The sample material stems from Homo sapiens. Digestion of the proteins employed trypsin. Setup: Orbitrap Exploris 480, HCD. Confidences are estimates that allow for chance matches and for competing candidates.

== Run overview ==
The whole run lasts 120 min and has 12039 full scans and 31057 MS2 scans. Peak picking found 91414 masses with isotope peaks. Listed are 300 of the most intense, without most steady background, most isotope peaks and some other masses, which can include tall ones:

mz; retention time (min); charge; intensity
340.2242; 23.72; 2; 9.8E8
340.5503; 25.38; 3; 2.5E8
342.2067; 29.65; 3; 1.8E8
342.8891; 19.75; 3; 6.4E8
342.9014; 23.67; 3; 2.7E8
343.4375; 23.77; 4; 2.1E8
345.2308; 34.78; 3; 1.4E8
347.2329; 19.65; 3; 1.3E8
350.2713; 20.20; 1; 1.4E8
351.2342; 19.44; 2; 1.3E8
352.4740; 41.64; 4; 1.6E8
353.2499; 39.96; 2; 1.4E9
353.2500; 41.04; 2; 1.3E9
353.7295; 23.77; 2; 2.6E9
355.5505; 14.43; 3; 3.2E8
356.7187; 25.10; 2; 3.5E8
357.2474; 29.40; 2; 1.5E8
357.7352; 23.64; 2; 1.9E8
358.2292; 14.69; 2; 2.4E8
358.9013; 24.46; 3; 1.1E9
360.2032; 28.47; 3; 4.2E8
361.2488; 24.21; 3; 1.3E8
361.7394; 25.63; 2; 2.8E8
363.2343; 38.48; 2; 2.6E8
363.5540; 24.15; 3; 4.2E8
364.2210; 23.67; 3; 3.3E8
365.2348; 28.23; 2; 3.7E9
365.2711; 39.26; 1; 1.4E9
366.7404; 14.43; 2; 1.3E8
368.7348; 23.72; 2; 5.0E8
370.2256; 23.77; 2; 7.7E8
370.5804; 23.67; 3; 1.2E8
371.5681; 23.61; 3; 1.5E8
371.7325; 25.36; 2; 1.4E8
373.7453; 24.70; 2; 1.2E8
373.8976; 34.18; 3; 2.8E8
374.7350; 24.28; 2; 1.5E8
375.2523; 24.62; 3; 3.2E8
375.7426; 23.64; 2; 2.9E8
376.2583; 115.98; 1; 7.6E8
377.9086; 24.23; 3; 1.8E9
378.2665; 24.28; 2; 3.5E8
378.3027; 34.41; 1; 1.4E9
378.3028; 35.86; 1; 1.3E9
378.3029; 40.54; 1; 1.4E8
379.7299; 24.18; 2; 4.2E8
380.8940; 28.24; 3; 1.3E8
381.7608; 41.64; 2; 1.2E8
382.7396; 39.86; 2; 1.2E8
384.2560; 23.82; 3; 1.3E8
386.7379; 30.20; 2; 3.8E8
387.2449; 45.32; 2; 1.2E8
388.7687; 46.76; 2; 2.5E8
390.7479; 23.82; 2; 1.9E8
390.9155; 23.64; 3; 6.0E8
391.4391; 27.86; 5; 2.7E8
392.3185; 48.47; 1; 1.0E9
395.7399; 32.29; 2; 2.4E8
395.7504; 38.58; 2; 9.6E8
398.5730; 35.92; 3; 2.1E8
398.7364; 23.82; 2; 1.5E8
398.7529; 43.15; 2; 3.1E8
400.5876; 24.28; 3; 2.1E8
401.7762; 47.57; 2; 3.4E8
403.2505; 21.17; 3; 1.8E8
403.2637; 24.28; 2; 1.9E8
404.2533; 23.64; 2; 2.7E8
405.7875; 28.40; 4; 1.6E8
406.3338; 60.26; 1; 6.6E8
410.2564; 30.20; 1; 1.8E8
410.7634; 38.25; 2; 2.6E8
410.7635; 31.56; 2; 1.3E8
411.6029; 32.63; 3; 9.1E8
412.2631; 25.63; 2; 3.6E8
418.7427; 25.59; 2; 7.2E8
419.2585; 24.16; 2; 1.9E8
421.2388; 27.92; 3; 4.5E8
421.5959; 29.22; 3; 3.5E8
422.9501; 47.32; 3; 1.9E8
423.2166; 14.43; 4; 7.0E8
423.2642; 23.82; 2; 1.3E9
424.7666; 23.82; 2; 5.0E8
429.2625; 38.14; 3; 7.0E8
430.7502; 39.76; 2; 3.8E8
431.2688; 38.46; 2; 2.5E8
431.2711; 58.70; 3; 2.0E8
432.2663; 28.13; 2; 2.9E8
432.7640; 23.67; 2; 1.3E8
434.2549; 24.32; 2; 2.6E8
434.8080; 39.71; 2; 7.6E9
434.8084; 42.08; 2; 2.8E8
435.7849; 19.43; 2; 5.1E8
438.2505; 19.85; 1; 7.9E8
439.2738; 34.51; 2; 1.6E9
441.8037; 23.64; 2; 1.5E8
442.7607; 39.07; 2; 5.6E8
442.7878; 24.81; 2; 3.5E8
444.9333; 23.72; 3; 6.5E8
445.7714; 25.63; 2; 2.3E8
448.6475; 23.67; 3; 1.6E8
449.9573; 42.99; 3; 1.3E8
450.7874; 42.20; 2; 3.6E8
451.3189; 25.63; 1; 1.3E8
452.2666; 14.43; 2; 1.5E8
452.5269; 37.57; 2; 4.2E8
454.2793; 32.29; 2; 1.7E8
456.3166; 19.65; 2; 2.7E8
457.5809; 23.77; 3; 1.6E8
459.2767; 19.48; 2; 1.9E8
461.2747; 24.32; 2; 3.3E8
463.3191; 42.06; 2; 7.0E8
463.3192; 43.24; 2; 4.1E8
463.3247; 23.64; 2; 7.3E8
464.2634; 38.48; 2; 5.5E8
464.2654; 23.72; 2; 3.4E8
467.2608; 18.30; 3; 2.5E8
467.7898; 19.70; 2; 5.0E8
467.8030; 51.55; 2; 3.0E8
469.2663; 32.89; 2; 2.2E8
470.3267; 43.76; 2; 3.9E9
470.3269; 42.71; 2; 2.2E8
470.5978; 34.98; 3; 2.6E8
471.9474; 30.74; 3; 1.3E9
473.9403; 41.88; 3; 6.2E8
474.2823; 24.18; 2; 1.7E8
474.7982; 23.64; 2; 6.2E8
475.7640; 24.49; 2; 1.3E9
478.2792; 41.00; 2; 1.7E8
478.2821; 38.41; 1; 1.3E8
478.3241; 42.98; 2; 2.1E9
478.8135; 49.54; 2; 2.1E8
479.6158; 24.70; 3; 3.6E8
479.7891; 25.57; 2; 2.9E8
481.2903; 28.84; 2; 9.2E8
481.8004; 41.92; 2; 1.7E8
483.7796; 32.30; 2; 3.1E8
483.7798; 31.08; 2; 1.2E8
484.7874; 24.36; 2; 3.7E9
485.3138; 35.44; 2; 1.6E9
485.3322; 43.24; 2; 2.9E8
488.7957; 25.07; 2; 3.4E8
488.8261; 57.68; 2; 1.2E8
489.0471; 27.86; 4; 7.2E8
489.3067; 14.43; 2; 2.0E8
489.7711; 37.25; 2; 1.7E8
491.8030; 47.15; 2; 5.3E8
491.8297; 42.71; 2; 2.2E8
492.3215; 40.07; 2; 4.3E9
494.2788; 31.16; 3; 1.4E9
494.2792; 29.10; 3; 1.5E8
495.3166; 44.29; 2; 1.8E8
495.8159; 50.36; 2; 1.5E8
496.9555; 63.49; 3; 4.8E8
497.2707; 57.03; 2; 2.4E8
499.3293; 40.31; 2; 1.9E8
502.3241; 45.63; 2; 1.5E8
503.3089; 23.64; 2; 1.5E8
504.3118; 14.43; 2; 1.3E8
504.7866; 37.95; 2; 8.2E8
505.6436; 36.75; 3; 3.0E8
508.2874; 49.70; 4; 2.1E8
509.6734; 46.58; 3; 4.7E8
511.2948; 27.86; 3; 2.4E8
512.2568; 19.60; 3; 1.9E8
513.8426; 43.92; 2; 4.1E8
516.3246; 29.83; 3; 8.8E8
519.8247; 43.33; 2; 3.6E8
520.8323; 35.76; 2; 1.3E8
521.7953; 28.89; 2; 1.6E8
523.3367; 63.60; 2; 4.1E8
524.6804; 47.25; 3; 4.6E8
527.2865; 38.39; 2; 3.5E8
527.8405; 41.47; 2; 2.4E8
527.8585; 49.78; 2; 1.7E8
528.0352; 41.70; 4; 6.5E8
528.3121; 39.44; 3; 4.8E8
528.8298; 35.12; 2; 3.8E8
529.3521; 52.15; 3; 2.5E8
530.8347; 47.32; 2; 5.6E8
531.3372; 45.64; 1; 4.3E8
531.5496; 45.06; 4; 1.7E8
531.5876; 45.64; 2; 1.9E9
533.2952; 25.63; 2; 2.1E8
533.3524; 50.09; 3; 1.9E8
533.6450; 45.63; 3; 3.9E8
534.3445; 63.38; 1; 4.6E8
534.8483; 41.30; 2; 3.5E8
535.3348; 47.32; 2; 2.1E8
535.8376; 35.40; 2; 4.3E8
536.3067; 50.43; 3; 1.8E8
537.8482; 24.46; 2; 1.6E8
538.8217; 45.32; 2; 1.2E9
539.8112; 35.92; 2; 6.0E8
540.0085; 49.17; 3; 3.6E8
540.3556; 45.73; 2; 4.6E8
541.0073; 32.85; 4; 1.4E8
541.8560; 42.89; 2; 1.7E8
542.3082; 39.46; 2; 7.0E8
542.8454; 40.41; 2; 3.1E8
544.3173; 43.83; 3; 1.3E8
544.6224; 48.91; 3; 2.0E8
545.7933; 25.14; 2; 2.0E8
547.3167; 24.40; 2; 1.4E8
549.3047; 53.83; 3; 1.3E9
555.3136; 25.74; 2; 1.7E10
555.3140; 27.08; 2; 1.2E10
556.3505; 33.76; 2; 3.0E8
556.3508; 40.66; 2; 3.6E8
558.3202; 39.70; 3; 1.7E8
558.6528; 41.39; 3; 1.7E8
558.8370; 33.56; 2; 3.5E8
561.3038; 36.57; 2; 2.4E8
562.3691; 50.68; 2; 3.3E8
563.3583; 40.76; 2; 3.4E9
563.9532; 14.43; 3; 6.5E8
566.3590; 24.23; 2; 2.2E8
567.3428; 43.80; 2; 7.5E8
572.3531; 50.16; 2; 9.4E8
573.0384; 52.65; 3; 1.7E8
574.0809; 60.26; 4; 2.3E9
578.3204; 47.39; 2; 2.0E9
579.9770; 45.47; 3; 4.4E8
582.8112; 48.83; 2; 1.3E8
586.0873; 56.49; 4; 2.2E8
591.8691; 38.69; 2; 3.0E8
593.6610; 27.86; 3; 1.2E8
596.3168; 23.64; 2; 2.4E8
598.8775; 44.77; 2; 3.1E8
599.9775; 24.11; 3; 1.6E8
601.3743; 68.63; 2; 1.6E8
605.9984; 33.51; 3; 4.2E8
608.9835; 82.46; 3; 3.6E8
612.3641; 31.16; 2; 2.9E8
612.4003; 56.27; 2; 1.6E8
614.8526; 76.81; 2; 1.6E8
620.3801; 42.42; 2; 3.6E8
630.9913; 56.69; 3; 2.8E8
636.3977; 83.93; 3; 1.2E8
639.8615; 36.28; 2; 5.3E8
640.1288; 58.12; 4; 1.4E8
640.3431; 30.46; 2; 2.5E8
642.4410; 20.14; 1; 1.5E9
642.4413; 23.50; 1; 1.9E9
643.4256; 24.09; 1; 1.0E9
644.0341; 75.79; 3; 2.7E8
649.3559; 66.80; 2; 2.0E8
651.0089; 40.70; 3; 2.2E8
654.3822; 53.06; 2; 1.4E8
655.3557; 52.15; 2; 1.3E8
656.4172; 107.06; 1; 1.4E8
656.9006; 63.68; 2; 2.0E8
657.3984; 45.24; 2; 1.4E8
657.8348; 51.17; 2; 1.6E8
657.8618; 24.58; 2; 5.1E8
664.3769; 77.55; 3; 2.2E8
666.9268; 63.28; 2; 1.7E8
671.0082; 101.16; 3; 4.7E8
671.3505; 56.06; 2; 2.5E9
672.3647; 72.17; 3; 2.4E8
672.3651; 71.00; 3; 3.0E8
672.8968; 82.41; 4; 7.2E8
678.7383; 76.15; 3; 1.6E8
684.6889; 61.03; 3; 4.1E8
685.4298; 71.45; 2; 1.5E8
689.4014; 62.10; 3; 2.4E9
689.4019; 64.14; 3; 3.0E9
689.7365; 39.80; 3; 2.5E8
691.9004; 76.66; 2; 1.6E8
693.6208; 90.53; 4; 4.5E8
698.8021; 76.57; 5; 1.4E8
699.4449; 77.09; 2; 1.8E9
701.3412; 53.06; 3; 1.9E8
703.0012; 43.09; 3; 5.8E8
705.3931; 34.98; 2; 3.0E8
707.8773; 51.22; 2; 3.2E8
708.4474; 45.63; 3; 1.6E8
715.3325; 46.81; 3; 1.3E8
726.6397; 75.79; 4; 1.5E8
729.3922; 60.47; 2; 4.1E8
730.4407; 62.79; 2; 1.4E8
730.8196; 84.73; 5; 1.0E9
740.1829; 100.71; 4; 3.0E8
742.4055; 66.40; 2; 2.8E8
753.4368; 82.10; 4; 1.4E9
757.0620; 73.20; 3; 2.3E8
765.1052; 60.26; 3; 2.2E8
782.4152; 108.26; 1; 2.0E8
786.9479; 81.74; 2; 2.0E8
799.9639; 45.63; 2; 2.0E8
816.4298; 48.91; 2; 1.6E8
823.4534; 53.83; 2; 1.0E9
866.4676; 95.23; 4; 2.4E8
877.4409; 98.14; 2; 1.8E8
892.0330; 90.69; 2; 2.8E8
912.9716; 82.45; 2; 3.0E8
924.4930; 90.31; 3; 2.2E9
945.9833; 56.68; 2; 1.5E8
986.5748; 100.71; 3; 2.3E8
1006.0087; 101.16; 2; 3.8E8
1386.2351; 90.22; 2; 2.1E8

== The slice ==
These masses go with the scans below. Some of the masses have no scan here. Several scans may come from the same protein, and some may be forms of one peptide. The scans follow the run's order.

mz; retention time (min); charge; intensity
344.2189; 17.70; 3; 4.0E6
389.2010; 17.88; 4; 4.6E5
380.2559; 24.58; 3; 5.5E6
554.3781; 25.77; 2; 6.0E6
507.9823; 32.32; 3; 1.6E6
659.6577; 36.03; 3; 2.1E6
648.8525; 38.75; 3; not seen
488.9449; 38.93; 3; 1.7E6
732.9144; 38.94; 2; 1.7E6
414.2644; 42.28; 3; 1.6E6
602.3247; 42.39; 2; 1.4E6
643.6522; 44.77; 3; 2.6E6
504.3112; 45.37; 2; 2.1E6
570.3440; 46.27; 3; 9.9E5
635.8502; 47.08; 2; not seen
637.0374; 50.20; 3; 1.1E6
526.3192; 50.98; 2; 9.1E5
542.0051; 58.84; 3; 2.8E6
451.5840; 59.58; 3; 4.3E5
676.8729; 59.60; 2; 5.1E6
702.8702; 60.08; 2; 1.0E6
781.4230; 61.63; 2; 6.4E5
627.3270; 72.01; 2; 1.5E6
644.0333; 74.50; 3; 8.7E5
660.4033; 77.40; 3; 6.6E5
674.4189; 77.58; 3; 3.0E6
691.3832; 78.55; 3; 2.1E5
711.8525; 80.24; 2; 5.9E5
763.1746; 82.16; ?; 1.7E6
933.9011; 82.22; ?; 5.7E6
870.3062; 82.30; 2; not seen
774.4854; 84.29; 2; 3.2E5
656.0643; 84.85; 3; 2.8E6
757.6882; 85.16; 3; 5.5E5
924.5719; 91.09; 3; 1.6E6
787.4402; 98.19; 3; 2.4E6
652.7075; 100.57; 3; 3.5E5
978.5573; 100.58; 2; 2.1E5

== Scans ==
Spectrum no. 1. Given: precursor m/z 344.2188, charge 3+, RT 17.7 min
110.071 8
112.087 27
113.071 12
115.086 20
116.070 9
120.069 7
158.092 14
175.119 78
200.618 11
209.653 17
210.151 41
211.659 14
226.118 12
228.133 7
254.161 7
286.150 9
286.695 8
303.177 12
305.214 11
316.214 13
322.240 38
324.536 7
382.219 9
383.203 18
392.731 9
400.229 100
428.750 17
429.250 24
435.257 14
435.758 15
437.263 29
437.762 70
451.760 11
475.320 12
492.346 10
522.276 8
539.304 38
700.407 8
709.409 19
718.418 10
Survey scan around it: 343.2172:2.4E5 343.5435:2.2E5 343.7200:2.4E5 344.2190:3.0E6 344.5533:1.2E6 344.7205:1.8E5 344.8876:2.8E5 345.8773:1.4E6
Identified fragments:
y1 175.119
y3 303.177
y4 400.229
y4^2 200.618
b3^2 316.214
y1-17 158.092
y3-17 286.150
y4-18 382.219
y4-17 383.203
internal-PGA 226.118
immonium R-17 112.087
intact tag 305.214
Assignment: [TMTpro]-LRGPGAR
Estimated confidence: 25%
Runners-up: [TMTpro]-LGRPGAR (confidence 15%); anything else (confidence 60%)
These differ by one swap of neighbours.

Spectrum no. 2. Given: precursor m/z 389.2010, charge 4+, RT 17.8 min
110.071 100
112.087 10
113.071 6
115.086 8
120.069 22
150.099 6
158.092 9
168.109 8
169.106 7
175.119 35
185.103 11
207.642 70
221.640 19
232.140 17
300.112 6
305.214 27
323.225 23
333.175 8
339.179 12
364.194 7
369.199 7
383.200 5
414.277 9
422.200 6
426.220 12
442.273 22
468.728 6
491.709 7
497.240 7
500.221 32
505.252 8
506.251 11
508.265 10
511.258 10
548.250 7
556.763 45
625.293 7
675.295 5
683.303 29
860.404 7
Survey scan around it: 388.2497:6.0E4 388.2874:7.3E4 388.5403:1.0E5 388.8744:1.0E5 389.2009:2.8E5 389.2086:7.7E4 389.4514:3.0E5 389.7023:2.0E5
Identified fragments:
y1 175.119
y3 426.220
y5 683.303
y7^2 500.221
y8^2 556.763
b1 442.273
b1^2 221.640
y1-17 158.092
y7-17^2 491.709
y8-17^2 548.250
a1 414.277
immonium H 110.071
immonium R-17 112.087
intact tag 305.214
Assignment: [TMTpro]-HLC[Carbamidomethyl]RPC[Carbamidomethyl]HNR
Estimated confidence: 98%

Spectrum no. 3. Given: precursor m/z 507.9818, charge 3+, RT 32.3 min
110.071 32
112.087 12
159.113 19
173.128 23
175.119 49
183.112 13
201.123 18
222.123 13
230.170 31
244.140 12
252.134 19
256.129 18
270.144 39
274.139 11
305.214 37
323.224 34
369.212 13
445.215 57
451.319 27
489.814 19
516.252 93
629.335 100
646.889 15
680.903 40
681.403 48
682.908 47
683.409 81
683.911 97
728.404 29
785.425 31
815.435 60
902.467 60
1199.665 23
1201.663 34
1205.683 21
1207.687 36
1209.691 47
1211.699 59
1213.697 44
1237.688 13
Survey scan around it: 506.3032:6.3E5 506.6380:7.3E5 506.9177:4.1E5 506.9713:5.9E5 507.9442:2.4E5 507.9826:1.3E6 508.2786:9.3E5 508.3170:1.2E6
Identified fragments:
y1 175.119
y6 728.404
y7 785.425
b4^2 489.814
immonium R-17 112.087
intact tag 305.214
Assignment: [TMTpro]-K[TMTpro]GPSLQQR
Estimated confidence: 90%

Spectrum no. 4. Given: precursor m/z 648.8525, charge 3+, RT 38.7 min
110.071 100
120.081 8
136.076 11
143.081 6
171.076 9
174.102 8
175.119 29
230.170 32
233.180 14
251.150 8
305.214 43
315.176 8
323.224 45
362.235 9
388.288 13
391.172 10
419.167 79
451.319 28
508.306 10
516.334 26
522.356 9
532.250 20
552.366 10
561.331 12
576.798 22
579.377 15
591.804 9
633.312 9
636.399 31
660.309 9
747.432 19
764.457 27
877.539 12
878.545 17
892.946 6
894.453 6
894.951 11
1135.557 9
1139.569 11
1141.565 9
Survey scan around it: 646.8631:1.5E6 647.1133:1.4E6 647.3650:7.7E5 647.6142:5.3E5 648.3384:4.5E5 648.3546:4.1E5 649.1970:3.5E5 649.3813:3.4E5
Identified fragments: no assignments
Assignment: none found

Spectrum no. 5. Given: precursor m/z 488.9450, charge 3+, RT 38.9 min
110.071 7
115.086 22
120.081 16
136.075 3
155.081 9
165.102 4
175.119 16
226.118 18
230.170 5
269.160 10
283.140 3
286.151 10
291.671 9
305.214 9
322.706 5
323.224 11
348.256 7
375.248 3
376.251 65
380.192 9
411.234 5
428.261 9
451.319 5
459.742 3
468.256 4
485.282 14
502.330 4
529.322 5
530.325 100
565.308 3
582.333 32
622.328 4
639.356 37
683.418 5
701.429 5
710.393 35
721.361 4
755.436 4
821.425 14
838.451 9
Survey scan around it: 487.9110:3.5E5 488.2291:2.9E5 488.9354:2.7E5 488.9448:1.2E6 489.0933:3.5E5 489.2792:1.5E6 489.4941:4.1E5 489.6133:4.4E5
Identified fragments:
y1 175.119
y4 428.261
y5 485.282
y6 582.333
y6^2 291.671
y7 639.356
y8 710.393
y9 838.451
y10^2 468.256
b1 376.251
b3 530.325
b5 755.436
y4-17 411.234
y6-17 565.308
y7-17 622.328
y9-17 821.425
y10-17^2 459.742
a1 348.256
a3 502.330
internal-PG 155.081
internal-PQ 226.118
internal-GPQ 283.140
internal-PGPQ 380.192
intact tag 305.214
Assignment: [TMTpro]-APGPQAGPGPGVR
Estimated confidence: 99%

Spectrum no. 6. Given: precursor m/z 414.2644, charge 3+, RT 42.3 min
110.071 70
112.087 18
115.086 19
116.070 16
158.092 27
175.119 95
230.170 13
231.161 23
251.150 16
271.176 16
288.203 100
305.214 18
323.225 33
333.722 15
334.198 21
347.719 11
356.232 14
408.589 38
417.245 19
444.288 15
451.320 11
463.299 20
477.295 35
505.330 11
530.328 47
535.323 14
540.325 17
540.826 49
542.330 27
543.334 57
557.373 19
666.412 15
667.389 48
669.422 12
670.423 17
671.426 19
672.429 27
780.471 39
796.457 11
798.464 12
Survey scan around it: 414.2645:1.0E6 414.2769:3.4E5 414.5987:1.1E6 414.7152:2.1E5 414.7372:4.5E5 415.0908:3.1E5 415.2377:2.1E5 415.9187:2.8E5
Identified fragments:
y1 175.119
y2 288.203
y3 417.245
y4 530.328
y5 667.389
y5^2 334.198
y6 780.471
b1^2 231.161
b3^2 356.232
b5^2 477.295
y1-17 158.092
y2-17 271.176
b2-17 557.373
b3-17^2 347.719
prec-17^3 408.589
internal-IH 251.150
immonium H 110.071
immonium R-17 112.087
intact tag 305.214
Assignment: [TMTpro]-RIHLELR
Estimated confidence: 99%

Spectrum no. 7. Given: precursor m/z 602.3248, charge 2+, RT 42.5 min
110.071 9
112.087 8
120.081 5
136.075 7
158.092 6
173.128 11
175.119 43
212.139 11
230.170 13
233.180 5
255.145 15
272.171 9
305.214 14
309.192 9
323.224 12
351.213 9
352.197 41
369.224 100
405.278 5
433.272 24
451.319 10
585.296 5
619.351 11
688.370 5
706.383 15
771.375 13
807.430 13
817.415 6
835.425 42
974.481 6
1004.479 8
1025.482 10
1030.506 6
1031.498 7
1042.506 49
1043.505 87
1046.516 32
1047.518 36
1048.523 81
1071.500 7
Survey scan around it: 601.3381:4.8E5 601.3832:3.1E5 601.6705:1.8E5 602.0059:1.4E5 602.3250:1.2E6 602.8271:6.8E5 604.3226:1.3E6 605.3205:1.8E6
Identified fragments:
y1 175.119
y2 272.171
y3 369.224
y5 585.296
y6 771.375
b1 433.272
b2 619.351
b3 706.383
b4 835.425
y1-17 158.092
y2-17 255.145
y3-18 351.213
y3-17 352.197
b3-18 688.370
b4-18 817.415
a1 405.278
a4 807.430
immonium R-17 112.087
intact tag 305.214
Assignment: [TMTpro]-QWSEPPR
Estimated confidence: 99%

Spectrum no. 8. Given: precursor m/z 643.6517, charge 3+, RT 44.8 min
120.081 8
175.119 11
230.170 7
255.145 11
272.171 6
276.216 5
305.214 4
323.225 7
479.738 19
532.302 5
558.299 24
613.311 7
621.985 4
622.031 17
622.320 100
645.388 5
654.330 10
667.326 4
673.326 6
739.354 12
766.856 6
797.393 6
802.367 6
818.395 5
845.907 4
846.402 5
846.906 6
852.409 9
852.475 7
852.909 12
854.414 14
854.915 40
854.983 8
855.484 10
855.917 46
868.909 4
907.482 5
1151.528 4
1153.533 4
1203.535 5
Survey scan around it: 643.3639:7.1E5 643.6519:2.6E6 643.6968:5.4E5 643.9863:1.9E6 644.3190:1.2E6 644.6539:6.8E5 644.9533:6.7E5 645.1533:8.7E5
Identified fragments:
y1 175.119
y2 272.171
y5 558.299
y6 673.326
y7 802.367
y8^2 479.738
y11^2 667.326
y13^2 739.354
y2-17 255.145
y10-17 1203.535
b3-64 532.302
b4-64 645.388
b6-64 907.482
b13-18^2 868.909
prec-64^3 622.320
immonium F 120.081
intact tag 305.214
Assignment: [TMTpro]-M[Oxidation]GSIFDREDQASPR
Estimated confidence: 99%

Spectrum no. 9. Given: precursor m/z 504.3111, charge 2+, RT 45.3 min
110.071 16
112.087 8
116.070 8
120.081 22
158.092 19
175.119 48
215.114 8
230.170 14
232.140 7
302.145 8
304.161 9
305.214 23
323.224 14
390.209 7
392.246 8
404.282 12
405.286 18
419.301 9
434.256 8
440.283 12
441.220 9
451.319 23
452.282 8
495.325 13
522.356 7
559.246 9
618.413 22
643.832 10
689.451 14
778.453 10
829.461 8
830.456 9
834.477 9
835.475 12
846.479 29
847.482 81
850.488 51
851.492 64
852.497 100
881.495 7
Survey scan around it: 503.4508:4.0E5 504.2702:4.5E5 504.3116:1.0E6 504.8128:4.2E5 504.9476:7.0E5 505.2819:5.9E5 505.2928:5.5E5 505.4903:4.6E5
Identified fragments:
y1 175.119
y2 232.140
y4 390.209
b1 392.246
b3 618.413
b4 689.451
y1-17 158.092
y2-17 215.114
y3-17 302.145
immonium R-17 112.087
intact tag 305.214
Assignment: [TMTpro]-SLLASGR
Estimated confidence: 95%

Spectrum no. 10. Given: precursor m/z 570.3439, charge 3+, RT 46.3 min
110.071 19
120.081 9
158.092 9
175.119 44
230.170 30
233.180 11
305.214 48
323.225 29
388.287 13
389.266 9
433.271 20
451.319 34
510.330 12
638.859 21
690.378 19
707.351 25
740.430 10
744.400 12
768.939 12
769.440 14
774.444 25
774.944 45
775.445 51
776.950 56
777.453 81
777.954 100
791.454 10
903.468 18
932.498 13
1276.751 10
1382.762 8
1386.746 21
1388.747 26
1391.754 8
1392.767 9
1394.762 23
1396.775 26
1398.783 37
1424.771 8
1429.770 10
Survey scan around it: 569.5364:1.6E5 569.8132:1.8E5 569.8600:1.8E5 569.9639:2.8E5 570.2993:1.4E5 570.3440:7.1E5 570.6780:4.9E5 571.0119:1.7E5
Identified fragments:
y1 451.319
y4^2 389.266
y6^2 510.330
y8 1276.751
b1 433.271
b3 690.378
b5 932.498
intact tag 305.214
Assignment: [TMTpro]-QQELEAVRK[TMTpro]
Estimated confidence: 90%

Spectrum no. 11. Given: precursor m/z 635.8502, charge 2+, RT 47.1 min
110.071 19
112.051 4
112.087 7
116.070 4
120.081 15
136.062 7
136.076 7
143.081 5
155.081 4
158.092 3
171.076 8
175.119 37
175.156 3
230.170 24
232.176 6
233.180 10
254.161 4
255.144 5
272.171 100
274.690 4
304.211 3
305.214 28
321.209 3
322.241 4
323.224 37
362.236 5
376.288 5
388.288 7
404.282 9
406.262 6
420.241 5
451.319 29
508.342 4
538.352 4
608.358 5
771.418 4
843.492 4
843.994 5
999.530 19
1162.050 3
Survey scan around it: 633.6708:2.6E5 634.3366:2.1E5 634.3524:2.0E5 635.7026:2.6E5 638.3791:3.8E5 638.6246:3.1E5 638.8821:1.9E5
Identified fragments:
y1 175.119
y2 272.171
b1 406.262
b3 608.358
b4 771.418
b6 999.530
y1-17 158.092
y2-18 254.161
y2-17 255.144
immonium R-17 112.087
immonium Y 136.076
intact tag 305.214
Assignment: [TMTpro]-TTTYIDPR
Estimated confidence: 98%

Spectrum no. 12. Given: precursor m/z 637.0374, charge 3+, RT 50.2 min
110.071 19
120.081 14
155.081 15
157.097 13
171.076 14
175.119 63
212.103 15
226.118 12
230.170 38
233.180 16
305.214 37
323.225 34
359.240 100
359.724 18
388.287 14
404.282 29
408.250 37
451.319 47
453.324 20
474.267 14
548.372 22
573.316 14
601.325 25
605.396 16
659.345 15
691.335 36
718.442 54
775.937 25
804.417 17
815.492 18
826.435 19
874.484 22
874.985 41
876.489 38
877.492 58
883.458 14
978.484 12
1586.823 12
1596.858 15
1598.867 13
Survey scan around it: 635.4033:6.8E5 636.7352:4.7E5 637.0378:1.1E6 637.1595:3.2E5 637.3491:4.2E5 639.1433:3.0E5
Identified fragments:
y1 175.119
y3 359.240
y4 474.267
y6 659.345
b1 404.282
b9^2 775.937
internal-VGK[TMTpro]E 718.442
intact tag 305.214
Assignment: [TMTpro]-VVGK[TMTpro]EQ[Deamidated]GQN[Deamidated]LAR
Estimated confidence: 60%
Runners-up: anything else (confidence 40%)

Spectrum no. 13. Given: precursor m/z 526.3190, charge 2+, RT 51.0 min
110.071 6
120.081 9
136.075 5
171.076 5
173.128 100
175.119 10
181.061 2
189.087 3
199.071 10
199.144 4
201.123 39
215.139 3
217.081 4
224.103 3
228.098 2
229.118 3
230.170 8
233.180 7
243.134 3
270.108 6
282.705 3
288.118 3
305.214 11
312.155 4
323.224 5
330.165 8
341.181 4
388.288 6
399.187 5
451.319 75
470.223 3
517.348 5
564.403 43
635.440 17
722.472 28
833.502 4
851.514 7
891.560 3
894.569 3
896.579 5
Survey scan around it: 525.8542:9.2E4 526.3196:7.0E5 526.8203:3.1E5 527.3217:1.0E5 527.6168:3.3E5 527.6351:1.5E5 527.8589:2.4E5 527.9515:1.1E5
Identified fragments:
y1 451.319
y2 564.403
y3 635.440
y4 722.472
y5 851.514
b2 201.123
b3 330.165
y5-18 833.502
b3-18 312.155
b4-18 399.187
b5-18 470.223
a2 173.128
internal-ES-28 189.087
internal-ES-18 199.071
internal-LE-28 215.139
internal-ES 217.081
internal-LE 243.134
internal-ESA-18 270.108
internal-ESA 288.118
intact tag 305.214
Assignment: SLESALK[TMTpro]
Estimated confidence: 99%

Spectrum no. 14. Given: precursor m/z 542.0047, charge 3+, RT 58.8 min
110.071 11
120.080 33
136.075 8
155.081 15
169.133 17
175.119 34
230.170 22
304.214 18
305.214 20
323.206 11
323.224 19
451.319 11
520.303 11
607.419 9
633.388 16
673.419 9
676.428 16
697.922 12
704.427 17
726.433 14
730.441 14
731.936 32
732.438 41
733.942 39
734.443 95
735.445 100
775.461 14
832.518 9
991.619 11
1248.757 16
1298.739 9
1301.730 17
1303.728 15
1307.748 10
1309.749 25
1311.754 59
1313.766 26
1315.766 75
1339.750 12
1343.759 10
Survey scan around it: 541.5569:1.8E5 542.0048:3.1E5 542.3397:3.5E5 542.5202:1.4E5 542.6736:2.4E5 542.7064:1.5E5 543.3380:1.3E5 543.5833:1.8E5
Identified fragments:
y1 175.119
y2 607.419
y2^2 304.214
y6 991.619
y9 1248.757
b3 520.303
b4 633.388
b5 704.427
b6 775.461
y4-17 832.518
a5 676.428
intact tag 305.214
Assignment: [TMTpro]-AGSLAALEK[TMTpro]R
Estimated confidence: 99%

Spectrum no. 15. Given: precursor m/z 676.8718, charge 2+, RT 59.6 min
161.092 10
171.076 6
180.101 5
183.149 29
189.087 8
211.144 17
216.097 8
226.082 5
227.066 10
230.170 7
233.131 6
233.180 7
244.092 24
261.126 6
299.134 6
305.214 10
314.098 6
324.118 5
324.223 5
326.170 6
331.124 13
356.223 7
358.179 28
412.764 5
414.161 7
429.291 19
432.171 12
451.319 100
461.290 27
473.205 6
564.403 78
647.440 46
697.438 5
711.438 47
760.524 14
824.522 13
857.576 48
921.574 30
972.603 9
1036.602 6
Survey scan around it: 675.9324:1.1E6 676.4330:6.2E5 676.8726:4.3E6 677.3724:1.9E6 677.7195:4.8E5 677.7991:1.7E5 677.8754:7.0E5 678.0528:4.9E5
Identified fragments:
y1 451.319
y2 564.403
y3 711.438
y4 824.522
y4^2 412.764
y5 921.574
y5^2 461.290
y6 1036.602
b2 189.087
b4 432.171
y3-64 647.440
y4-64 760.524
y5-64 857.576
y5-64^2 429.291
y6-64 972.603
b2-18 171.076
b3-18 299.134
b4-18 414.161
a2 161.092
internal-PL-28 183.149
internal-PL 211.144
internal-SQ 216.097
internal-LM[Oxidation]-28 233.131
internal-QD 244.092
internal-LM[Oxidation] 261.126
internal-DPL 326.170
internal-SQD 331.124
internal-PLM[Oxidation] 358.179
internal-DPLM[Oxidation] 473.205
intact tag 305.214
Assignment: TSQDPLM[Oxidation]IK[TMTpro]
Estimated confidence: 99%

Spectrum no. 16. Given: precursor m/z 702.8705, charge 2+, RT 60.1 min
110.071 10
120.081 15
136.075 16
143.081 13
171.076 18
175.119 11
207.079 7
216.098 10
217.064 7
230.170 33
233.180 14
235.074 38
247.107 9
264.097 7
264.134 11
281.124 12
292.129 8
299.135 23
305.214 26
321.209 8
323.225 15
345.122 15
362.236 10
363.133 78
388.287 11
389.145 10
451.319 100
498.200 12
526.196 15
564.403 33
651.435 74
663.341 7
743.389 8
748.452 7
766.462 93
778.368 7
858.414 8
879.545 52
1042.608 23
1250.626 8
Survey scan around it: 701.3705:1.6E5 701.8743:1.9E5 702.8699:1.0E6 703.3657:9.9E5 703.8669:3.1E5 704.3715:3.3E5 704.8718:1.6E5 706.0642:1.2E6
Identified fragments:
y1 451.319
y2 564.403
y3 651.435
y4 766.462
y5 879.545
y6 1042.608
b2 235.074
b3 363.133
b4 526.196
y4-18 748.452
b2-64 171.076
b2-18 217.064
b3-64 299.135
b3-18 345.122
a2 207.079
a4 498.200
internal-SQ 216.098
internal-QY-28 264.134
internal-QY 292.129
immonium Y 136.075
intact tag 305.214
Assignment: M[Oxidation]SQYLDSLK[TMTpro]
Estimated confidence: 99%

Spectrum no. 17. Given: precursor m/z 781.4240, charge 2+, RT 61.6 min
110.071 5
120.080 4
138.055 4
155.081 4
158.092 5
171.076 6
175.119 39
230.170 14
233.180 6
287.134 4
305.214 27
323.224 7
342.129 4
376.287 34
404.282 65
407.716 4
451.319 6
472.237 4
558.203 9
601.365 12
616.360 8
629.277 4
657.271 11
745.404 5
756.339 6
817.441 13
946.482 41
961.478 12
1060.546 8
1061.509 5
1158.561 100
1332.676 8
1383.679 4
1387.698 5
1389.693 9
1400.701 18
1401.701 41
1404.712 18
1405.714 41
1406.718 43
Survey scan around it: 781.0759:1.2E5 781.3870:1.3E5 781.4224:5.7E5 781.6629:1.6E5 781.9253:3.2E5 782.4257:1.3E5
Identified fragments:
y1 175.119
y5 601.365
y7 817.441
y8 946.482
y9 1061.509
y10 1158.561
b1 404.282
b3 616.360
b4 745.404
b6 961.478
b7 1060.546
y1-17 158.092
y2-17 287.134
a1 376.287
internal-PDE 342.129
internal-PDESE 558.203
internal-PDESEV 657.271
intact tag 305.214
Assignment: [TMTpro]-VPDESEVVVER
Estimated confidence: 99%

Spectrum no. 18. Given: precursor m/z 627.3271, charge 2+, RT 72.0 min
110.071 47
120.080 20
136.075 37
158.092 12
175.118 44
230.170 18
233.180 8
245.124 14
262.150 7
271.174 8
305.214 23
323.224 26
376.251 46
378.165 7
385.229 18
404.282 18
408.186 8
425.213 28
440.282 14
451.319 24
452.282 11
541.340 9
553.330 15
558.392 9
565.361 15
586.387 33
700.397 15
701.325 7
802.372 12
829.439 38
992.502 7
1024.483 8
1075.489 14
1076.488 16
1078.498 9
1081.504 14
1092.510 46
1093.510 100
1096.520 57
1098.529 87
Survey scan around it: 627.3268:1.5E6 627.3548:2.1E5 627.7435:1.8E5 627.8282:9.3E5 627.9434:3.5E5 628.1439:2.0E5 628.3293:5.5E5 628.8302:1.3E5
Identified fragments:
y1 175.118
y2 262.150
y3 425.213
y5 701.325
y6 802.372
b1 452.282
b2 553.330
b3 700.397
b4 829.439
b5 992.502
y1-17 158.092
y2-17 245.124
y3-17 408.186
internal-TFE 378.165
immonium F 120.080
immonium Y 136.075
intact tag 305.214
Assignment: [TMTpro]-FTFEYSR
Estimated confidence: 99%

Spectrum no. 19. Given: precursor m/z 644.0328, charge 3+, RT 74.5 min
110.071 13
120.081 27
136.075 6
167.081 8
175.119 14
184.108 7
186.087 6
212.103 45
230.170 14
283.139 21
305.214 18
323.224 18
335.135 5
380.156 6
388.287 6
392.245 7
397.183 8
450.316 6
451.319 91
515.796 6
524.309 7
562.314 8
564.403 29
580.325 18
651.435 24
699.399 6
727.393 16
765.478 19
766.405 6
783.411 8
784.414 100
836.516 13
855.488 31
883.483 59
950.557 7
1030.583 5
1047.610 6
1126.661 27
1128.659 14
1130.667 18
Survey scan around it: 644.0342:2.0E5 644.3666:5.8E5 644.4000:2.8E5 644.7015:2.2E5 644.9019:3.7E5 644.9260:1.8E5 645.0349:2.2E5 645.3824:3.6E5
Identified fragments:
y1 451.319
y2 564.403
y3 651.435
y4 765.478
y5 836.516
y6 950.557
y7 1047.610
y7^2 524.309
b1 392.245
b3 580.325
b4 727.393
b5 784.414
b6 883.483
y7-17 1030.583
y7-17^2 515.796
y8-18 1128.659
b3-18 562.314
b5-18 766.405
a4 699.399
a6 855.488
internal-PN-28 184.108
internal-NA 186.087
internal-PN 212.103
internal-PNA 283.139
internal-PNAN 397.183
immonium F 120.081
intact tag 305.214
Assignment: [TMTpro]-STSFGVPNANSIK[TMTpro]
Estimated confidence: 99%

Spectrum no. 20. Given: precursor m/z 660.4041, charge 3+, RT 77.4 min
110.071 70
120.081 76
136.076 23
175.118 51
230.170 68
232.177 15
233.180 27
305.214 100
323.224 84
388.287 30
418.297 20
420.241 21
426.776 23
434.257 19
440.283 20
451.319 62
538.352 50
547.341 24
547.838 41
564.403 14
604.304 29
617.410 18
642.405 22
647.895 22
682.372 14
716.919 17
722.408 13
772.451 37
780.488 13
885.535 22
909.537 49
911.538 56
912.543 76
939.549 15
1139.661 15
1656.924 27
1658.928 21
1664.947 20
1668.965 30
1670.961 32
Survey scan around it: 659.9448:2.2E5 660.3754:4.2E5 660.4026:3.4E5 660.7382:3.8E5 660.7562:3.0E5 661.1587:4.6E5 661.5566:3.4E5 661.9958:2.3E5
Identified fragments:
y1 451.319
y2 538.352
y4 772.451
y5 885.535
y8^2 780.488
b1 420.241
b2^2 426.776
b4^2 547.838
b6^2 647.895
immonium F 120.081
intact tag 305.214
Assignment: [TMTpro]-DK[TMTpro]LELSFSK[TMTpro]
Estimated confidence: 99%

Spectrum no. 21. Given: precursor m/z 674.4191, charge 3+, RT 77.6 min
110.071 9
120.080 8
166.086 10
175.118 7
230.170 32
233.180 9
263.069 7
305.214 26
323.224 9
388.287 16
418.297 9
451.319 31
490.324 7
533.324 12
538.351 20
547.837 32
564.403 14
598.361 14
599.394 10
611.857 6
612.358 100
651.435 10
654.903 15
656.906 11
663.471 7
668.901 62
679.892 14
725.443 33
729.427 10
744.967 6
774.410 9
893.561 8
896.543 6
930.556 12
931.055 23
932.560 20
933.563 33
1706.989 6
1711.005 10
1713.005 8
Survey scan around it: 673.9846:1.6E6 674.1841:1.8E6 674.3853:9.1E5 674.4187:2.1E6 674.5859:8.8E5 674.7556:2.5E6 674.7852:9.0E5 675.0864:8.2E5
Identified fragments:
y1 451.319
y2 564.403
y3 663.471
y5 893.561
y7^2 744.967
b1 418.297
b2 533.324
b6^2 679.892
b7^2 729.427
intact tag 305.214
Assignment: [TMTpro]-IDK[TMTpro]YTEVLK[TMTpro]
Estimated confidence: 99%

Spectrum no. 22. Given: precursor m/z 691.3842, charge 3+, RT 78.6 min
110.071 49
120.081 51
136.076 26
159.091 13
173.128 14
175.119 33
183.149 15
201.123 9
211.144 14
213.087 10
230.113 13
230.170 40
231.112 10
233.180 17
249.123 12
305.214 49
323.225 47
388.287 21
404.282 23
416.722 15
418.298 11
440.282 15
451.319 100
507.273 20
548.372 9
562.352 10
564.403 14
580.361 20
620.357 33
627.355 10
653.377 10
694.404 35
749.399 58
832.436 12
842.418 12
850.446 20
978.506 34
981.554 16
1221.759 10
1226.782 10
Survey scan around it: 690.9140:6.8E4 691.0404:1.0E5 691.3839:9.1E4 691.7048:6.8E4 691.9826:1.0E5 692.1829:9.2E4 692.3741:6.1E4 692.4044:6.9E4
Identified fragments:
y1 451.319
y2 580.361
y3 694.404
y6 981.554
b2 507.273
b3 620.357
b4 749.399
b5 850.446
b6 978.506
y2-18 562.352
b5-18 832.436
intact tag 305.214
Assignment: [TMTpro]-SDLETQISSLNEK[TMTpro]
Estimated confidence: 99%

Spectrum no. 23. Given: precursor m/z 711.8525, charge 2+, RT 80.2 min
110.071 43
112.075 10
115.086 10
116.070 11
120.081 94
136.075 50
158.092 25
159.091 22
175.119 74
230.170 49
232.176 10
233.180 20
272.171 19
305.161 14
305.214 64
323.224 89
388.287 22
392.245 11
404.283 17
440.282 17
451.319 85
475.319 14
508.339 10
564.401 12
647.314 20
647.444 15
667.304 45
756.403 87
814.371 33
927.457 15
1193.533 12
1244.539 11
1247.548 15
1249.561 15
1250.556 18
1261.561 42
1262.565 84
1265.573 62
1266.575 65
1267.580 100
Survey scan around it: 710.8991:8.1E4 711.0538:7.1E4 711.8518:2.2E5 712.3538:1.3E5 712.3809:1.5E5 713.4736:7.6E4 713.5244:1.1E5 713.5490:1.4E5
Identified fragments:
y1 175.119
y6 756.403
b1 392.245
b3 667.304
b4 814.371
b5 927.457
y1-17 158.092
y2-17 305.161
immonium F 120.081
intact tag 305.214
Assignment: [TMTpro]-SC[Carbamidomethyl]DFLSSFR
Estimated confidence: 99%

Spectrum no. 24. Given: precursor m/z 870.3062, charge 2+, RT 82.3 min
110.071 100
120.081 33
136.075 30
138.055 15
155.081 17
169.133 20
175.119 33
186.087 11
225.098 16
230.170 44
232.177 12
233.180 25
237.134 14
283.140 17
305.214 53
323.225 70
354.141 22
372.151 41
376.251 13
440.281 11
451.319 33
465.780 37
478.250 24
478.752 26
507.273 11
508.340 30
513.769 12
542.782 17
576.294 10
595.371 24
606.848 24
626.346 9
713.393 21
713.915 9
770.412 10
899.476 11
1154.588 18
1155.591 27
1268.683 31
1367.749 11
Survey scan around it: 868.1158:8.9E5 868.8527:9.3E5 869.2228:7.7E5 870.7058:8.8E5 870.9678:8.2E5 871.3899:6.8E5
Identified fragments: no assignments
Assignment: no peptide assigned

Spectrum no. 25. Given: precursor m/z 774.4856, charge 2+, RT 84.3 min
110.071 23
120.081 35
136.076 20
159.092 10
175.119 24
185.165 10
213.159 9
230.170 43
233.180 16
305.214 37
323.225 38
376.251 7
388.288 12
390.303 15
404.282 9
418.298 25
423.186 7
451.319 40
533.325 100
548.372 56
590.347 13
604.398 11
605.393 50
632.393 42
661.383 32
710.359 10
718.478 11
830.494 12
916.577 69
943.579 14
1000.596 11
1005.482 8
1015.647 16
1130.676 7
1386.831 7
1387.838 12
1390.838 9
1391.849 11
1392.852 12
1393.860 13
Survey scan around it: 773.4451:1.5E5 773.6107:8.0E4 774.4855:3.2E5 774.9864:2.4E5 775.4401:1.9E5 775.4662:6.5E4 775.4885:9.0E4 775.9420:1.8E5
Identified fragments:
y1 451.319
y2 548.372
y3 605.393
y4 718.478
y6 916.577
y7 1015.647
y8 1130.676
b1 418.298
b2 533.325
b3 632.393
b5 830.494
b6 943.579
b7 1000.596
a1 390.303
a3 604.398
intact tag 305.214
Assignment: [TMTpro]-IDVPTLGPK[TMTpro]
Estimated confidence: 99%

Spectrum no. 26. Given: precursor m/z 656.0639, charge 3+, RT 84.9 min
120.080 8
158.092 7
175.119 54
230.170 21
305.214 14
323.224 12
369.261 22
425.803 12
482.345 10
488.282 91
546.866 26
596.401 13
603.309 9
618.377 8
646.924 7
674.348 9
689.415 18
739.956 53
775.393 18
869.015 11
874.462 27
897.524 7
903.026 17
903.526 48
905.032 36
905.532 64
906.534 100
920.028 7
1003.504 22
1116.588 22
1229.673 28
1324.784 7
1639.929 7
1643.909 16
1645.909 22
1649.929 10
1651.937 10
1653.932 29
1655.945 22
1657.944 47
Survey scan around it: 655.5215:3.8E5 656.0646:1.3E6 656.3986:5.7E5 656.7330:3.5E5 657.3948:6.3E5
Identified fragments:
y1 175.119
y4 488.282
y5 603.309
y6 674.348
y7 775.393
y8 874.462
y9 1003.504
y10 1116.588
y11 1229.673
b1^2 369.261
b2^2 425.803
b3^2 482.345
b4^2 546.866
b5^2 596.401
b6^2 646.924
b8^2 739.956
y1-17 158.092
intact tag 305.214
Assignment: [TMTpro]-K[TMTpro]LLEVTADLAER
Estimated confidence: 99%

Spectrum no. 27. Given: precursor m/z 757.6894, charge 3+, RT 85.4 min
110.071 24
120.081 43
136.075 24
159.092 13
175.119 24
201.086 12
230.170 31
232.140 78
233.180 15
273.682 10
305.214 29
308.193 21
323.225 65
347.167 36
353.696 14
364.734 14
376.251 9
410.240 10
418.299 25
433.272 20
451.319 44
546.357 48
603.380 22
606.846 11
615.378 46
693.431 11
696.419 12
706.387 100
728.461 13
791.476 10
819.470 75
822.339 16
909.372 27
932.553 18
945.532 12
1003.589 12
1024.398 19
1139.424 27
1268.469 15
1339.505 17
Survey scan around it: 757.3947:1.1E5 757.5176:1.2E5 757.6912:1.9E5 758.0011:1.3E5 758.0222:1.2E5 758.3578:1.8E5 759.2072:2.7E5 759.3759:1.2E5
Identified fragments:
y1 175.119
y2 232.140
y3 347.167
y7 822.339
y8 909.372
y9 1024.398
y10 1139.424
y11 1268.469
y12 1339.505
b2 433.272
b3 546.357
b4 706.387
b5 819.470
b6 932.553
b7 1003.589
a5 791.476
internal-AE 201.086
intact tag 305.214
Assignment: [TMTpro]-GALC[Carbamidomethyl]LLAEDDSSC[Carbamidomethyl]EVN[Deamidated]GR
Estimated confidence: 98%

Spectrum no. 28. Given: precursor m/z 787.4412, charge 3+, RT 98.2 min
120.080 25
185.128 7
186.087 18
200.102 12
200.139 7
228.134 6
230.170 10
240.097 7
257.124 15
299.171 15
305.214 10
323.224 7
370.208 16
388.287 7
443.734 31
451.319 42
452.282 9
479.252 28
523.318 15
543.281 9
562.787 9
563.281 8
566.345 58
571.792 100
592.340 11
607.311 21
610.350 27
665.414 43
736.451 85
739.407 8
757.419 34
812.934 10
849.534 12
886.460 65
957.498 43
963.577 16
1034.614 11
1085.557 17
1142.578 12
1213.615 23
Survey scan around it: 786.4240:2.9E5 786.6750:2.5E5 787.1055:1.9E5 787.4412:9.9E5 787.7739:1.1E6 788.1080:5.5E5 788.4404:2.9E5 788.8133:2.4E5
Identified fragments:
y1 451.319
y2 566.345
y3 665.414
y4 736.451
y5 849.534
y6 963.577
y7 1034.614
b1 452.282
b2 523.318
b3 610.350
b4 757.419
b5 886.460
b6 957.498
b7 1085.557
b8 1142.578
b9 1213.615
b3-18 592.340
b4-18 739.407
internal-AL 185.128
internal-QG 186.087
internal-AQ 200.102
internal-NI-28 200.139
internal-NI 228.134
internal-AQG 257.124
internal-LAN 299.171
internal-QGAL 370.208
immonium F 120.080
intact tag 305.214
Assignment: [TMTpro]-FASFEAQGALANIAVDK[TMTpro]
Estimated confidence: 99%

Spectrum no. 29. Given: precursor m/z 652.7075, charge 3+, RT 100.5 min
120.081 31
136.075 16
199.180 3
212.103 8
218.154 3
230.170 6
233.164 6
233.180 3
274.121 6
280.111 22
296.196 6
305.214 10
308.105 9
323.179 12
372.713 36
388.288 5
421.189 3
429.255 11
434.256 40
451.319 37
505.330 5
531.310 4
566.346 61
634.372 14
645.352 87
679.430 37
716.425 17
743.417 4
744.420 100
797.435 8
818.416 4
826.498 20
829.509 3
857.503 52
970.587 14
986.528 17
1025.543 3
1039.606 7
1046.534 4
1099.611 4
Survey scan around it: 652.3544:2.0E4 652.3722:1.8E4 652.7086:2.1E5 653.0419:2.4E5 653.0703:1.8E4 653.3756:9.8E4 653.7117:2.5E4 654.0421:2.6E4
Identified fragments:
y1 451.319
y2 566.346
y3 679.430
y4 826.498
y5 986.528
y6 1099.611
b1 434.256
b2 531.310
b3 645.352
b4 744.420
b5 857.503
b6 970.587
a4 716.425
a5 829.509
internal-PN 212.103
internal-IC[Carbamidomethyl] 274.121
internal-C[Carbamidomethyl]F-28 280.111
internal-C[Carbamidomethyl]F 308.105
internal-IC[Carbamidomethyl]F 421.189
immonium F 120.081
intact tag 305.214
Assignment: [TMTpro]-EPNVLIC[Carbamidomethyl]FIDK[TMTpro]
Estimated confidence: 99%

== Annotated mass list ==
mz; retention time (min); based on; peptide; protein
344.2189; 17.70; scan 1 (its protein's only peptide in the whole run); [TMTpro]-LRGPGAR (only a guess); VWA5B1, if the peptide is right (rests on one peptide)
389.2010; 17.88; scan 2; [TMTpro]-HLC[Carbamidomethyl]RPC[Carbamidomethyl]HNR; LIMS2 (or a close relative)
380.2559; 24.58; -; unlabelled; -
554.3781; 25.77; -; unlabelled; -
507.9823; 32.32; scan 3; [TMTpro]-K[TMTpro]GPSLQQR; UACA
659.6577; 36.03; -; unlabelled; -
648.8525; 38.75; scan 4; unlabelled; -
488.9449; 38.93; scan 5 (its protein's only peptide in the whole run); [TMTpro]-APGPQAGPGPGVR; WFS1 (rests on one peptide)
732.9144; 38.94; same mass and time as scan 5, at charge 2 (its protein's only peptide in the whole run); [TMTpro]-APGPQAGPGPGVR; WFS1 (rests on one peptide)
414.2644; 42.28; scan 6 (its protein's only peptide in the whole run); [TMTpro]-RIHLELR; ANP32A (or a close relative) (rests on one peptide)
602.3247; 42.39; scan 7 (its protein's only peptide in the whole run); [TMTpro]-QWSEPPR; CFHR5 (rests on one peptide)
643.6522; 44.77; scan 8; [TMTpro]-M[Oxidation]GSIFDREDQASPR; SMTN
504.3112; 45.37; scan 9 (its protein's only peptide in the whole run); [TMTpro]-SLLASGR; TSTD1 (or a close relative) (rests on one peptide)
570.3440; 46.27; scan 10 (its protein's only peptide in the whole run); [TMTpro]-QQELEAVRK[TMTpro]; SWAP70 (rests on one peptide)
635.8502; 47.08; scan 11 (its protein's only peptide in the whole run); [TMTpro]-TTTYIDPR; ITCH (rests on one peptide)
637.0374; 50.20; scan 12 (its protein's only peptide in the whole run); [TMTpro]-VVGK[TMTpro]EQ[Deamidated]GQN[Deamidated]LAR (uncertain); RAP1B (or a close relative), if the peptide is right (rests on one peptide)
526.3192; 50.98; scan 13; SLESALK[TMTpro]; ARPC1B
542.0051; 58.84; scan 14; [TMTpro]-AGSLAALEK[TMTpro]R; SMTN
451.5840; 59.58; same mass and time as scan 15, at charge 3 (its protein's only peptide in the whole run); TSQDPLM[Oxidation]IK[TMTpro]; PROZ (rests on one peptide)
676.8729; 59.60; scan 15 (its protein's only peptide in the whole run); TSQDPLM[Oxidation]IK[TMTpro]; PROZ (rests on one peptide)
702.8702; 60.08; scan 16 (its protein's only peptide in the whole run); M[Oxidation]SQYLDSLK[TMTpro]; CYB5R1 (rests on one peptide)
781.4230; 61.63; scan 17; [TMTpro]-VPDESEVVVER; TGM3
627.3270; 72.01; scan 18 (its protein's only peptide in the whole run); [TMTpro]-FTFEYSR; AFM (rests on one peptide)
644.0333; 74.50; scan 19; [TMTpro]-STSFGVPNANSIK[TMTpro]; SMTN
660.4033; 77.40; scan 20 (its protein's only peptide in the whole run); [TMTpro]-DK[TMTpro]LELSFSK[TMTpro]; NMI (rests on one peptide)
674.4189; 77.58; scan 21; [TMTpro]-IDK[TMTpro]YTEVLK[TMTpro]; RPL13A
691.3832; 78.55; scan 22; [TMTpro]-SDLETQISSLNEK[TMTpro]; UACA
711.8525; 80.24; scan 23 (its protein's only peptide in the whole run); [TMTpro]-SC[Carbamidomethyl]DFLSSFR; SERPINB6 (rests on one peptide)
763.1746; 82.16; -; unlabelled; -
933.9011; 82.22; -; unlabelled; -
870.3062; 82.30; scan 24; unlabelled; -
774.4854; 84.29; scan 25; [TMTpro]-IDVPTLGPK[TMTpro]; TGM3
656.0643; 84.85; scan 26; [TMTpro]-K[TMTpro]LLEVTADLAER; SMTN
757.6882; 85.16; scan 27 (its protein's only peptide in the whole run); [TMTpro]-GALC[Carbamidomethyl]LLAEDDSSC[Carbamidomethyl]EVN[Deamidated]GR; CCN5 (rests on one peptide)
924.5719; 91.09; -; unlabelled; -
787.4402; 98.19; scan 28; [TMTpro]-FASFEAQGALANIAVDK[TMTpro]; HLA-DRA
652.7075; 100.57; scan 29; [TMTpro]-EPNVLIC[Carbamidomethyl]FIDK[TMTpro]; HLA-DRA
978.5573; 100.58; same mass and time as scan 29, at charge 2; [TMTpro]-EPNVLIC[Carbamidomethyl]FIDK[TMTpro]; HLA-DRA

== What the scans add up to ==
- Scans 3 and 22: 2 peptides of Uveal autoantigen with coiled-coil domains and ankyrin repeats (UACA, Q9BZF9). These scans cover residues 268-275 and 1234-1246 of its 1416 residues.
- Scans 8, 14, 19 and 26: 4 peptides of Smoothelin (SMTN, P53814). These scans cover residues 16-27, 718-741 and 790-802 of its 917 residues.
- Scans 17 and 25: 2 peptides of Protein-glutamine gamma-glutamyltransferase E (TGM3, Q08188). These scans cover residues 578-588 and 644-652 of its 693 residues.
- Scans 28 and 29: 2 peptides of HLA class II histocompatibility antigen, DR alpha chain (HLA-DRA, P01903). These scans cover residues 76-92 and 126-136 of its 254 residues.